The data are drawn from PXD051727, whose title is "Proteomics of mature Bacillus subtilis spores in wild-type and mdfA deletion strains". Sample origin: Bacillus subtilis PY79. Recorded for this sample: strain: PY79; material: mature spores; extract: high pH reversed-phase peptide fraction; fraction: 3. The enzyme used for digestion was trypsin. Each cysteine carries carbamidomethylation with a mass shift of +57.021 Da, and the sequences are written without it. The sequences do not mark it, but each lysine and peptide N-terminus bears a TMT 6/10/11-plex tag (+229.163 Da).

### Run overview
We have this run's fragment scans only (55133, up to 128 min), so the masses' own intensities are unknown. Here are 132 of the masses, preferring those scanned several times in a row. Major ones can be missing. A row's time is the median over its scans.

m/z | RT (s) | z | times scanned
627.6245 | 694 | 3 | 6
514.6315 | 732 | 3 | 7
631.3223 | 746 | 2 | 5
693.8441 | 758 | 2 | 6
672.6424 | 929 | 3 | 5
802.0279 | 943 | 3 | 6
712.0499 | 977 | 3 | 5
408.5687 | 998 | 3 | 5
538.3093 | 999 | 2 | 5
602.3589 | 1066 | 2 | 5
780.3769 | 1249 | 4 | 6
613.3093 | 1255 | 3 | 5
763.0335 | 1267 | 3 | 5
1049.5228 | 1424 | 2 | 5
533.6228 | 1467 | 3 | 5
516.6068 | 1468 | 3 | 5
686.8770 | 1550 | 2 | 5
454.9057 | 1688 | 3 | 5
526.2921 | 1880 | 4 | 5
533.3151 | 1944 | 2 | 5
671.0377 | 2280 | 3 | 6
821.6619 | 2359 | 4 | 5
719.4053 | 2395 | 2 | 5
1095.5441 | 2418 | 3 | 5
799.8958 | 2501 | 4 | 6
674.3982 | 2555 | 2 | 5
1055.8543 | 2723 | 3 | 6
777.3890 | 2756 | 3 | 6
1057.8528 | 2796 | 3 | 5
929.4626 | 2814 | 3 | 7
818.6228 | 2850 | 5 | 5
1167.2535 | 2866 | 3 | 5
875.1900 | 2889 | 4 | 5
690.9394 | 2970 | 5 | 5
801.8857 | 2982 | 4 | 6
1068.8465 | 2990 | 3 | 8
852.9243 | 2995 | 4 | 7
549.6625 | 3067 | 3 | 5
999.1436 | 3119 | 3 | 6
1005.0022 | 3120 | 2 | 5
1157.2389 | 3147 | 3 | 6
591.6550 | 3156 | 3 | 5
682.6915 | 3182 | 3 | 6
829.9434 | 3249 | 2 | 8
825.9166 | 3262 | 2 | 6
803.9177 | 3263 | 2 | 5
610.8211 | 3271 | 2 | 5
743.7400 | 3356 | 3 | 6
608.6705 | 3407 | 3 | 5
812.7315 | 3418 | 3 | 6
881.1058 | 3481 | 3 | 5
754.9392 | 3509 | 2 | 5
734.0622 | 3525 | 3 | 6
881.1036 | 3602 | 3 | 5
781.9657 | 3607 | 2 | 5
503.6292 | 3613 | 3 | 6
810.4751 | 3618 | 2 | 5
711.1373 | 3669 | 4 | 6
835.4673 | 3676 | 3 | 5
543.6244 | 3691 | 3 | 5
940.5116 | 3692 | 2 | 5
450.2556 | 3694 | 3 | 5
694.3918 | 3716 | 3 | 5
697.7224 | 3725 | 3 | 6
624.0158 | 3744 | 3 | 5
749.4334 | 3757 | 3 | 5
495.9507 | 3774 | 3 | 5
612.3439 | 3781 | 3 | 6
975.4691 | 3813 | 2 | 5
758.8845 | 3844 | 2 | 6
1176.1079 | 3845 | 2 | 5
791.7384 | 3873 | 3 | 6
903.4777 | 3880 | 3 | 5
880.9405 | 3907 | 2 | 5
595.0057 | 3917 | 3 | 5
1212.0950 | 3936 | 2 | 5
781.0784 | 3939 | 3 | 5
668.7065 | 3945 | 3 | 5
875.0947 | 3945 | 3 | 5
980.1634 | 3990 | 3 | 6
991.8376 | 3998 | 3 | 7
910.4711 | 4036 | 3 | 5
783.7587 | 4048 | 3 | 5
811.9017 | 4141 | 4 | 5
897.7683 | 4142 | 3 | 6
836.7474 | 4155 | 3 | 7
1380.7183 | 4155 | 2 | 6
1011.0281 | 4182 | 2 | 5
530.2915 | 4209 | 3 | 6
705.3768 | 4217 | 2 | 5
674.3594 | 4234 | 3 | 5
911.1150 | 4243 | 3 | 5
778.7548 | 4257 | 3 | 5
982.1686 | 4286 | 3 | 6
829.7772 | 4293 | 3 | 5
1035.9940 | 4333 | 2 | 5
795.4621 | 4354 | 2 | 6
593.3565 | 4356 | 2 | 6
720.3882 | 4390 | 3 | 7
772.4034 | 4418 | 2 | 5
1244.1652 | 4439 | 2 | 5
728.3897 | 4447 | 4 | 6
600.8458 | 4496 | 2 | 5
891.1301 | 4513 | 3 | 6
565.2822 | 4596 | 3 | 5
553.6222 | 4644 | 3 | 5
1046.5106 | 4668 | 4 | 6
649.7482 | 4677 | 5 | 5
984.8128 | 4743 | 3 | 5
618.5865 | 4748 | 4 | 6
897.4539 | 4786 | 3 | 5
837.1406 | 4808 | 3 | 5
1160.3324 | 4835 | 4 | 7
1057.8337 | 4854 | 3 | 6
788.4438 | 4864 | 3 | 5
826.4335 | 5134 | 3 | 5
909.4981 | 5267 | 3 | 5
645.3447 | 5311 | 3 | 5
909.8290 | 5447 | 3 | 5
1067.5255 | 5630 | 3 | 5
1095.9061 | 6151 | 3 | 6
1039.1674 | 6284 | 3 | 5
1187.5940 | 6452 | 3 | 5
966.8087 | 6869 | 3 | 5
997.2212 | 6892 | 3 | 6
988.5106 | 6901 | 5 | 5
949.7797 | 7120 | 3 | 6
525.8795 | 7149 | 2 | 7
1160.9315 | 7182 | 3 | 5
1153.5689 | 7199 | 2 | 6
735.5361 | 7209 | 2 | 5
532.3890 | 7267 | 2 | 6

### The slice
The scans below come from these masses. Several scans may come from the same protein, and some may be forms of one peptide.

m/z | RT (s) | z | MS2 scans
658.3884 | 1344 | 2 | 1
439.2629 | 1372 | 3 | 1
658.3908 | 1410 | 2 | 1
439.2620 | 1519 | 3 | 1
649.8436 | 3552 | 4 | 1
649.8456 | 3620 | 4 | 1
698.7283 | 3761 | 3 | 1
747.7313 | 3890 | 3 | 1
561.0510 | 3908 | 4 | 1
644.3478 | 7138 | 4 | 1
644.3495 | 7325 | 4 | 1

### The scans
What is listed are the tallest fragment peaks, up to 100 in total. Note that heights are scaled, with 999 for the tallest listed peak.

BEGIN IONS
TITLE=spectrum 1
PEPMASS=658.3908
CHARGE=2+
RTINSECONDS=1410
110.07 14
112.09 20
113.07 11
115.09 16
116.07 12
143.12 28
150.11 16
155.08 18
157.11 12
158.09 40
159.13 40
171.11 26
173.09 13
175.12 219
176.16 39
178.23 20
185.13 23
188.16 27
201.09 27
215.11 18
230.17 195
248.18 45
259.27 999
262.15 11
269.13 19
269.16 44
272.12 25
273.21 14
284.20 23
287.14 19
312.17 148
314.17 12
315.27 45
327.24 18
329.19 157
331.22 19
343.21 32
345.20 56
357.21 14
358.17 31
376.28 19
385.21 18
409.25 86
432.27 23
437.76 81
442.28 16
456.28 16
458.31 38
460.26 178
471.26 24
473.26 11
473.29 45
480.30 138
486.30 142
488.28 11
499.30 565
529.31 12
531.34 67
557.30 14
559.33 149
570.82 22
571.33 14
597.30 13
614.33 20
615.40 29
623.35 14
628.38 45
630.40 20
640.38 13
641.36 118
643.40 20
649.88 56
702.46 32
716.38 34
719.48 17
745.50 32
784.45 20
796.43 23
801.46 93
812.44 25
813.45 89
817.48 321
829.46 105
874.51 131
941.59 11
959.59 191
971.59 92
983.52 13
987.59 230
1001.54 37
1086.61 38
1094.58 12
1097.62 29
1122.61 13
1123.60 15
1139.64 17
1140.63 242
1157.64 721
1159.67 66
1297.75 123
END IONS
Proposed peptide: DKDGIPGR
Conf.: 0.99
Protein: Large ribosomal subunit protein uL2 (rplB, P42919)
Ions assigned:
175.12  y1
329.19  y3
442.28  y4
499.30  y5
614.33  y6
971.59  y7
486.30  y7^2
345.20  b1
702.46  b2
817.48  b3
874.51  b4
437.76  b4^2
987.59  b5
571.33  b7^2
157.11  y1-H2O
158.09  y1-NH3
215.11  y2-NH3
312.17  y3-NH3
597.30  y6-NH3
959.59  a5
649.88  parent-NH3^2
643.40  internal-KDGI
112.09  imm(R-NH3)
230.17  tag ion

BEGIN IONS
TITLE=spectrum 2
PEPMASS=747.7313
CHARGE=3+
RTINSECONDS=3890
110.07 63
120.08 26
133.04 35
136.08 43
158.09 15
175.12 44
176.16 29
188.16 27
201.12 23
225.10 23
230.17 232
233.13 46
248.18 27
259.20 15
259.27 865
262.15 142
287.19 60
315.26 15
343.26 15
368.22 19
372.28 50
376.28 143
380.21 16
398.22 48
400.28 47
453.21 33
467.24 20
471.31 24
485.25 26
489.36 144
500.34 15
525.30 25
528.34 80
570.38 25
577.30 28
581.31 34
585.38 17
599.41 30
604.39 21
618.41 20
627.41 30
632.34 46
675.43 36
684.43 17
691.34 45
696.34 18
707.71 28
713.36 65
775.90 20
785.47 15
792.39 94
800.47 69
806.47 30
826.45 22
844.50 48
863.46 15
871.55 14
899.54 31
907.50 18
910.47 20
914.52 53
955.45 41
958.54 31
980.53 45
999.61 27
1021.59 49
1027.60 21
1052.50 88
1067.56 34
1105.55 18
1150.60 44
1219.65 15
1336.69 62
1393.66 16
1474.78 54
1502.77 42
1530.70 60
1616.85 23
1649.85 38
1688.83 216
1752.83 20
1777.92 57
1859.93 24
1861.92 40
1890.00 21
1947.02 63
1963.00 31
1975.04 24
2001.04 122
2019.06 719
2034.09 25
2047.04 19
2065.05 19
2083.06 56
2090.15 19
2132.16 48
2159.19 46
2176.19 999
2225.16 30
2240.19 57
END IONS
Proposed peptide: GIQVGTEIM[Oxidation]SGPEADIK, carrying a sodium ion in place of a proton (+21.982 Da) at an undetermined site
Conf.: 0.40
Other candidates: anything else (0.60)
Protein: Large ribosomal subunit protein uL2 (rplB, P42919), if the peptide is right
Ions assigned:
376.28  y1
489.36  y2
604.39  y3
675.43  y4
826.45  y5
980.53  y7
1067.56  y8
287.19  b1
400.28  b2
528.34  b3
627.41  b4
684.43  b5
785.47  b6
914.52  b7
1027.60  b8
1752.83  b15
1150.60  y9-CH4SO
1649.85  y14-CH4SO
1777.92  y15-CH4SO
1502.77  b13-CH4SO
1688.83  b15-CH4SO
259.20  a1
372.28  a2
500.34  a3
599.41  a4
999.61  a8
230.17  tag ion

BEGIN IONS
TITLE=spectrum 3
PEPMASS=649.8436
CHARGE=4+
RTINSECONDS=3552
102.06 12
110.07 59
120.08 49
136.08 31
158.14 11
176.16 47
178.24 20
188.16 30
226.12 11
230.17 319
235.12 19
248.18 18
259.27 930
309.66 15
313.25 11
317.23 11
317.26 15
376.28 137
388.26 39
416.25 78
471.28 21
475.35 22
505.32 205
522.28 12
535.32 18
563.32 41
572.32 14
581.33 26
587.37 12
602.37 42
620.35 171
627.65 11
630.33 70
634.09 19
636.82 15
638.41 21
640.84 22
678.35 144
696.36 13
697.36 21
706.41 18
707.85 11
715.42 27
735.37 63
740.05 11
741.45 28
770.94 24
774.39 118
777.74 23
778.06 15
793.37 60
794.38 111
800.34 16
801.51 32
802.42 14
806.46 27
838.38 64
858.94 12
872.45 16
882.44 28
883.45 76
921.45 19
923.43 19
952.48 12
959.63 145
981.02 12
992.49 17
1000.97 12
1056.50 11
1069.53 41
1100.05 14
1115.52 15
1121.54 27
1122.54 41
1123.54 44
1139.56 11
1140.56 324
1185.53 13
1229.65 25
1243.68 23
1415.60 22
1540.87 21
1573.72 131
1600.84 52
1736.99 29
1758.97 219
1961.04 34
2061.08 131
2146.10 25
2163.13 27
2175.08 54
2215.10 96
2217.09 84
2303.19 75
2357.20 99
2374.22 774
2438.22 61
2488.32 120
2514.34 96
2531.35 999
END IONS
Proposed peptide: GM[Oxidation]TTSDFAEITTDKPEK with a sodium ion in place of a proton (+21.982 Da); the site is not settled
Conf.: 0.40
Other candidates: anything else (0.60)
Protein: Large ribosomal subunit protein uL2 (rplB, P42919), if the peptide is right
Ions assigned:
376.28  y1
505.32  y2
602.37  y3
959.63  y4
706.41  y8^2
471.28  y8^3
1540.87  y9
770.94  y9^2
806.46  y10^2
1758.97  y11
1961.04  y13
981.02  y13^2
2163.13  y15
838.38  b6
1185.53  b9
2146.10  y15-NH3
572.32  b4-CH4SO
774.39  b6-CH4SO
921.45  b7-CH4SO
992.49  b8-CH4SO
1121.54  b9-CH4SO
1573.72  b13-CH4SO
102.06  imm(E)
120.08  imm(F)
230.17  tag ion

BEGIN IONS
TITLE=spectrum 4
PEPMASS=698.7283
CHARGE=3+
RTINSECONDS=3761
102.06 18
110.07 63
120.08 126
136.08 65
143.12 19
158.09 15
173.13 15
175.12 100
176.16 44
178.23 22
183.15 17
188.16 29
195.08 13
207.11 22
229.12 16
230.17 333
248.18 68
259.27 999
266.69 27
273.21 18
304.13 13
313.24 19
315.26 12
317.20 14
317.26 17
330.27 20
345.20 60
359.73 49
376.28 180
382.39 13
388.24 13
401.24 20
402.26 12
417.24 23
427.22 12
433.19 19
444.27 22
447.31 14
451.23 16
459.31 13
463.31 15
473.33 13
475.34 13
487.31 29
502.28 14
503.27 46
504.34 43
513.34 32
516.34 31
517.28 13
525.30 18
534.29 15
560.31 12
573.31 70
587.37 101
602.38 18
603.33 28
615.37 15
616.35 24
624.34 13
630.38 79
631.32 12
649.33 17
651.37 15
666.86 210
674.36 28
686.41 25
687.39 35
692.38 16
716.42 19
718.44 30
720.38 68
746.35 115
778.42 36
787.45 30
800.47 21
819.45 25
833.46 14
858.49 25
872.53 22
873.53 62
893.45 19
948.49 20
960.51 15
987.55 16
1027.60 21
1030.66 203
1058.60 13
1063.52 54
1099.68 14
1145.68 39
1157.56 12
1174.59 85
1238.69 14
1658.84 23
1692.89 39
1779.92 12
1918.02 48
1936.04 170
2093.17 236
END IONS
Proposed peptide: SAN[Deamidated]IALINYADGEKR
Conf.: 0.85
Other candidates: anything else (0.15)
Protein: Large ribosomal subunit protein uL2 (rplB, P42919)
Ions assigned:
175.12  y1
266.69  y2^2
718.44  y4
359.73  y4^2
833.46  y5
417.24  y5^2
534.29  y7^2
317.20  b1
388.24  b2
503.27  b3
616.35  b4
687.39  b5
800.47  b6
1027.60  b8
158.09  y1-NH3
787.45  y12-H2O^2
102.06  imm(E)
136.08  imm(Y)
230.17  tag ion
Probable co-eluting peptide: DVEFVEDSKQGIIR (3+), giving b2 444.27, b3 573.31, b4 720.38, b5 819.45, b6 948.49, y7 1030.66, b7 1063.52, y8 1145.68, b11 1692.89

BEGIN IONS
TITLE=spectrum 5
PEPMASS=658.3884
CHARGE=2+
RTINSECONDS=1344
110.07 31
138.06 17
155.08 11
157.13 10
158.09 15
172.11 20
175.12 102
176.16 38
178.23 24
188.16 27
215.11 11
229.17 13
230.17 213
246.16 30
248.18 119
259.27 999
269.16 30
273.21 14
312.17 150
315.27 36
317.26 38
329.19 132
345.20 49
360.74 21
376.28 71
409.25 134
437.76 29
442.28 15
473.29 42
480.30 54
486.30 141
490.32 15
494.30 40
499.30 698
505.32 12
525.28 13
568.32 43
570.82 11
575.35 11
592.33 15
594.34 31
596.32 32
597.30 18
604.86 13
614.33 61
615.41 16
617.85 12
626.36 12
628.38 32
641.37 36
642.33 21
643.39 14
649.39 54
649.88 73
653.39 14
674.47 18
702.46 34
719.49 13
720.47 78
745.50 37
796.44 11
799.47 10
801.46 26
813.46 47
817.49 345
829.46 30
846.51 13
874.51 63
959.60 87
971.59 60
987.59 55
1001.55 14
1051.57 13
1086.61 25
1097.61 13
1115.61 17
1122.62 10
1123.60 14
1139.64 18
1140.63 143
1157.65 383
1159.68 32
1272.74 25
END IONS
Same precursor as scan 1. Shared peaks include scan 1's b5, y1, y3, y4, y5, y6, y7 and y7^2.
Proposed peptide: DKDGIPGR
Conf.: 0.99
Protein: Large ribosomal subunit protein uL2 (rplB, P42919)
Ions assigned:
175.12  y1
329.19  y3
442.28  y4
499.30  y5
614.33  y6
971.59  y7
486.30  y7^2
345.20  b1
702.46  b2
817.49  b3
874.51  b4
437.76  b4^2
987.59  b5
494.30  b5^2
158.09  y1-NH3
215.11  y2-NH3
312.17  y3-NH3
596.32  y6-H2O
597.30  y6-NH3
799.47  b3-H2O
674.47  a2
846.51  a4
959.60  a5
649.39  parent-H2O^2
649.88  parent-NH3^2
230.17  tag ion

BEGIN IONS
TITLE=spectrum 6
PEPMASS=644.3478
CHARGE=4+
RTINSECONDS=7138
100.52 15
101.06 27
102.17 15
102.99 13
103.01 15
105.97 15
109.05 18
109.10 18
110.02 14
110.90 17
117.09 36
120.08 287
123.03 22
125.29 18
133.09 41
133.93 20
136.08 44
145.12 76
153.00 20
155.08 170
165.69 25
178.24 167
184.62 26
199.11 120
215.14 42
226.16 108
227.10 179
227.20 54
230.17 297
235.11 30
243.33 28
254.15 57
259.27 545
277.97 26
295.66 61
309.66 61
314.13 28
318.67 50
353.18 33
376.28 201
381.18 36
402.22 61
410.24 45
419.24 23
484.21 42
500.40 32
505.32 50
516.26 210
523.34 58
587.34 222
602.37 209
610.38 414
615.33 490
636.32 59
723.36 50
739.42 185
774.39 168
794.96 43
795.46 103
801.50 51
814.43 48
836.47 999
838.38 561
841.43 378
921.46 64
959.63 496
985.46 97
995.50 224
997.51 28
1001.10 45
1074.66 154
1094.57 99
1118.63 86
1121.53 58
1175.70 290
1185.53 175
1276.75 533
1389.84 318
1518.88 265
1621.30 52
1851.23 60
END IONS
Proposed peptide: GM[Oxidation]TTSDFAEITTDKPEK
Conf.: 0.99
Protein: Large ribosomal subunit protein uL2 (rplB, P42919)
Ions assigned:
376.28  y1
505.32  y2
602.37  y3
959.63  y4
1074.66  y5
1175.70  y6
1276.75  y7
1389.84  y8
1518.88  y9
795.46  y10^2
636.32  b4
723.36  b5
838.38  b6
985.46  b7
1185.53  b9
774.39  b6-CH4SO
921.46  b7-CH4SO
1121.53  b9-CH4SO
120.08  imm(F)
230.17  tag ion
Probable co-eluting peptide: GDNVPEPGVPESFK (3+), giving b2 402.22, b3 516.26, y2 523.34, y3 610.38, b4 615.33, y4 739.42, y5 836.47, b6 841.43, b8 995.50, b9 1094.57

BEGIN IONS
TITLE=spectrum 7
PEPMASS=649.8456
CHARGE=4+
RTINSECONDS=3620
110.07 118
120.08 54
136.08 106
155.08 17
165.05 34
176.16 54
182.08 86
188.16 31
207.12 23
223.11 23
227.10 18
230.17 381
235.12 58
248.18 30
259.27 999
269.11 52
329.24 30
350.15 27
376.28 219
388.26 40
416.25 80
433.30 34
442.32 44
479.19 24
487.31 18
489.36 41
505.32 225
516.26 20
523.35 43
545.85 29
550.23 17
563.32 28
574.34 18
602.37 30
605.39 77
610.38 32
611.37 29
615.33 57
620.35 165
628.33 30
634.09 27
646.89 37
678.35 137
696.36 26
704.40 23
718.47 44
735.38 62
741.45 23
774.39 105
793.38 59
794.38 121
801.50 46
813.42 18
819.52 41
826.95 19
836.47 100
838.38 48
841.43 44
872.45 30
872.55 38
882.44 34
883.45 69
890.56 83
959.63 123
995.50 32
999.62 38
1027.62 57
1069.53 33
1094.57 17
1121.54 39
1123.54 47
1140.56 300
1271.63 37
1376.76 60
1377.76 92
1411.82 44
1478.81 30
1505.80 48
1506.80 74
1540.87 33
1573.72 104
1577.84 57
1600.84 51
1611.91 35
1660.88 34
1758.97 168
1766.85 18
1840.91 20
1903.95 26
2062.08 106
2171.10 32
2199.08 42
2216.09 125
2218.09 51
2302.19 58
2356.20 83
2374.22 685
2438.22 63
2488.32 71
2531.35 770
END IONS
Proposed peptide: GM[Oxidation]TTSDFAEITTDKPEK plus a sodium ion in place of a proton (+21.982 Da), site not determined
Conf.: 0.40
Other candidates: anything else (0.60)
Protein: Large ribosomal subunit protein uL2 (rplB, P42919), if the peptide is right
Ions assigned:
376.28  y1
505.32  y2
602.37  y3
959.63  y4
1411.82  y8
1540.87  y9
1611.91  y10
1758.97  y11
2062.08  y14
838.38  b6
487.31  y2-H2O
774.39  b6-CH4SO
1121.54  b9-CH4SO
1573.72  b13-CH4SO
120.08  imm(F)
230.17  tag ion

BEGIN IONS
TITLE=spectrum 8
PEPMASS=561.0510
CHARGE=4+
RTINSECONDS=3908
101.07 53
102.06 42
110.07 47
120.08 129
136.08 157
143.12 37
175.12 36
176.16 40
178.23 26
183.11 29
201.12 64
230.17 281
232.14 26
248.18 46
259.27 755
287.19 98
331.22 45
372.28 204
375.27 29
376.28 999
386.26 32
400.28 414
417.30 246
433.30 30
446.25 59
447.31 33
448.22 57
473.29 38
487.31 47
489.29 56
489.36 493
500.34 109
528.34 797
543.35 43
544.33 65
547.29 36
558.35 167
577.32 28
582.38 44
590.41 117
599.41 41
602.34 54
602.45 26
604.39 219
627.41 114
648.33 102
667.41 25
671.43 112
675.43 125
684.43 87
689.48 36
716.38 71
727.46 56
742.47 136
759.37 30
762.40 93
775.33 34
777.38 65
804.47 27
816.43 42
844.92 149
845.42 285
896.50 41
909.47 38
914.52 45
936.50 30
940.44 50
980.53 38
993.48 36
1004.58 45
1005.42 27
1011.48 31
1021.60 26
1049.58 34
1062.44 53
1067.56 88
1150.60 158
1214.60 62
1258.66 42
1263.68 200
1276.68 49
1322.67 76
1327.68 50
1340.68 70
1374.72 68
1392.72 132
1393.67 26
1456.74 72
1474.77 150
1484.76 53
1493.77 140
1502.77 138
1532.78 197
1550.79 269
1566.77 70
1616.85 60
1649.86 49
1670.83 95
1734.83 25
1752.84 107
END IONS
Proposed peptide: unknown

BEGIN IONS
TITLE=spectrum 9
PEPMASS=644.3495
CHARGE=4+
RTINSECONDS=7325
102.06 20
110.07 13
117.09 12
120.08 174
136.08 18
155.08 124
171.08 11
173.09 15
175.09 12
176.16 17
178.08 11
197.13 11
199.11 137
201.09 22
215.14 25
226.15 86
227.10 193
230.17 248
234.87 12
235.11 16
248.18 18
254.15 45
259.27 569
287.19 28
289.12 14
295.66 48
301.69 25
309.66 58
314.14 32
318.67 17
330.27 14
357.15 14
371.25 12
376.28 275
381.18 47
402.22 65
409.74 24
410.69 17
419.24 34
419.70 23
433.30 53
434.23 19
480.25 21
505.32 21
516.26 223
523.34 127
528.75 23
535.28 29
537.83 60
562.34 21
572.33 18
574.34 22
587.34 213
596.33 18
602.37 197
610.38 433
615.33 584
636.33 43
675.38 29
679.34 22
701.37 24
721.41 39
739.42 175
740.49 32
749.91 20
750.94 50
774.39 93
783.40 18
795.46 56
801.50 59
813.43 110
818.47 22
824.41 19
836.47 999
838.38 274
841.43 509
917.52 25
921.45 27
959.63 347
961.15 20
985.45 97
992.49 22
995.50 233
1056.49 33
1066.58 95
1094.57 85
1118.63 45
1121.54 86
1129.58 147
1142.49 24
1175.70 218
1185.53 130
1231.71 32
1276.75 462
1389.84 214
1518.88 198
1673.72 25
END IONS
The same precursor as scan 6, but 3 min later. Shared peaks include that scan's y2, y3, y4, y6, y7, y8, y9 and y10^2.
Proposed peptide: GM[Oxidation]TTSDFAEITTDKPEK
Conf.: 0.90
Protein: Large ribosomal subunit protein uL2 (rplB, P42919)
Ions assigned:
376.28  y1
505.32  y2
602.37  y3
301.69  y3^2
959.63  y4
537.83  y5^2
1175.70  y6
1276.75  y7
1389.84  y8
1518.88  y9
795.46  y10^2
287.19  b1
434.23  b2
535.28  b3
636.33  b4
838.38  b6
985.45  b7
1056.49  b8
1185.53  b9
750.94  y9-H2O^2
572.33  b4-CH4SO
774.39  b6-CH4SO
921.45  b7-CH4SO
992.49  b8-CH4SO
1121.54  b9-CH4SO
574.34  internal-TDK
102.06  imm(E)
120.08  imm(F)
230.17  tag ion

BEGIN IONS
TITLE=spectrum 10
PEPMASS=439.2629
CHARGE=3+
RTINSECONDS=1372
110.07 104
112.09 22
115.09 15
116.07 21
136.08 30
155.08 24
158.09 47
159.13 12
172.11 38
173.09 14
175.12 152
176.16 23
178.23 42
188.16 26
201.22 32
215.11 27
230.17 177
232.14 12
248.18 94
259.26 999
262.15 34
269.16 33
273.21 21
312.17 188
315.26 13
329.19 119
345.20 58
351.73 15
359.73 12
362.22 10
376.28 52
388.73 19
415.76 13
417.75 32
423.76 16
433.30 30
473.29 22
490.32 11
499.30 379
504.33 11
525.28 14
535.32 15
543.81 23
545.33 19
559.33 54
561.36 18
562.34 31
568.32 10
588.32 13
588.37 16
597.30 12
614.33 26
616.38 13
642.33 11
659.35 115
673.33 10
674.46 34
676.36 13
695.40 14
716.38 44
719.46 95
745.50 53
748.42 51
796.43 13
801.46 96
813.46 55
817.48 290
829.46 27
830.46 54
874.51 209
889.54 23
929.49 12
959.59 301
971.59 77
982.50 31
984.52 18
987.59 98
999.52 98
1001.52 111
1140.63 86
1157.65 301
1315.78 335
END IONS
Same neutral mass as scan 1, in a different charge state. The peaks in common include that scan's b3, b4, b5, y1, y3, y5, y6 and y7.
Proposed peptide: DKDGIPGR
Conf.: 0.99
Protein: Large ribosomal subunit protein uL2 (rplB, P42919)
Ions assigned:
175.12  y1
232.14  y2
329.19  y3
499.30  y5
614.33  y6
971.59  y7
345.20  b1
351.73  b2^2
817.48  b3
874.51  b4
987.59  b5
158.09  y1-NH3
215.11  y2-NH3
312.17  y3-NH3
597.30  y6-NH3
674.46  a2
959.59  a5
1315.78  parent
112.09  imm(R-NH3)
230.17  tag ion

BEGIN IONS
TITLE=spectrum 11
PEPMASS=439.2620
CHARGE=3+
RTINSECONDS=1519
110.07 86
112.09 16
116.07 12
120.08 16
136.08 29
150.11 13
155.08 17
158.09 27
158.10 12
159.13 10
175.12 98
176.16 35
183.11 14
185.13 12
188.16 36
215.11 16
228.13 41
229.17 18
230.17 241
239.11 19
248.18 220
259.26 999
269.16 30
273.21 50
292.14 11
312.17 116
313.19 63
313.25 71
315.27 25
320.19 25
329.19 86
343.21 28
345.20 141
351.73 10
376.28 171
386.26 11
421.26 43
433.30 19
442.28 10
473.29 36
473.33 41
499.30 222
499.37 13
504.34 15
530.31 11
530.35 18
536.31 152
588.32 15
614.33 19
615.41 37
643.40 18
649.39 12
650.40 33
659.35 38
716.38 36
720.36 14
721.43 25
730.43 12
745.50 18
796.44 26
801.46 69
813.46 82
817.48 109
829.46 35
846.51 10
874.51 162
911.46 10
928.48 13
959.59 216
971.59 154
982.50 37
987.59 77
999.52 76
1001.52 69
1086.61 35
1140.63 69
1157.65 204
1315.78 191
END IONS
The same neutral mass as scan 5, at another charge, but 3 min later. The peaks in common include scan 5's b4, b5, y1, y3, y4, y5, y6 and y7.
Proposed peptide: DKDGIPGR
Conf.: 0.99
Protein: Large ribosomal subunit protein uL2 (rplB, P42919)
Ions assigned:
175.12  y1
329.19  y3
442.28  y4
499.30  y5
614.33  y6
971.59  y7
345.20  b1
351.73  b2^2
817.48  b3
874.51  b4
987.59  b5
158.09  y1-NH3
215.11  y2-NH3
312.17  y3-NH3
846.51  a4
959.59  a5
1315.78  parent
530.31  internal-KDG
643.40  internal-KDGI
112.09  imm(R-NH3)
230.17  tag ion

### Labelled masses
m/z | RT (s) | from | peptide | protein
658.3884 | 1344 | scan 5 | DKDGIPGR | rplB
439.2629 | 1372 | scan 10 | DKDGIPGR | rplB
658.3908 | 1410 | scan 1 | DKDGIPGR | rplB
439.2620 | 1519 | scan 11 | DKDGIPGR | rplB
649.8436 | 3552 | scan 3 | GM[Oxidation]TTSDFAEITTDKPEK, carrying a sodium ion in place of a proton (+21.982 Da) at an undetermined site (only a guess) | rplB, if the peptide is right
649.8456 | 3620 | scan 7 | GM[Oxidation]TTSDFAEITTDKPEK and a sodium ion in place of a proton (+21.982 Da), position not fixed by the fragments (only a guess) | rplB, if the peptide is right
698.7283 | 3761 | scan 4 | SAN[Deamidated]IALINYADGEKR | rplB
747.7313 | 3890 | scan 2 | GIQVGTEIM[Oxidation]SGPEADIK plus a sodium ion in place of a proton (+21.982 Da), site not determined (only a guess) | rplB, if the peptide is right
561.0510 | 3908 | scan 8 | unassigned | -
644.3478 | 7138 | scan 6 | GM[Oxidation]TTSDFAEITTDKPEK | rplB
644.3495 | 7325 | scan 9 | GM[Oxidation]TTSDFAEITTDKPEK | rplB

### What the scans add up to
- Scans 1, 4, 5, 6, 9, 10 and 11: 3 peptides of Large ribosomal subunit protein uL2 (rplB, P42919). These scans cover residues 15-31, 70-77 and 88-102 of its 277 residues. Scans 2, 3 and 7 may belong here too.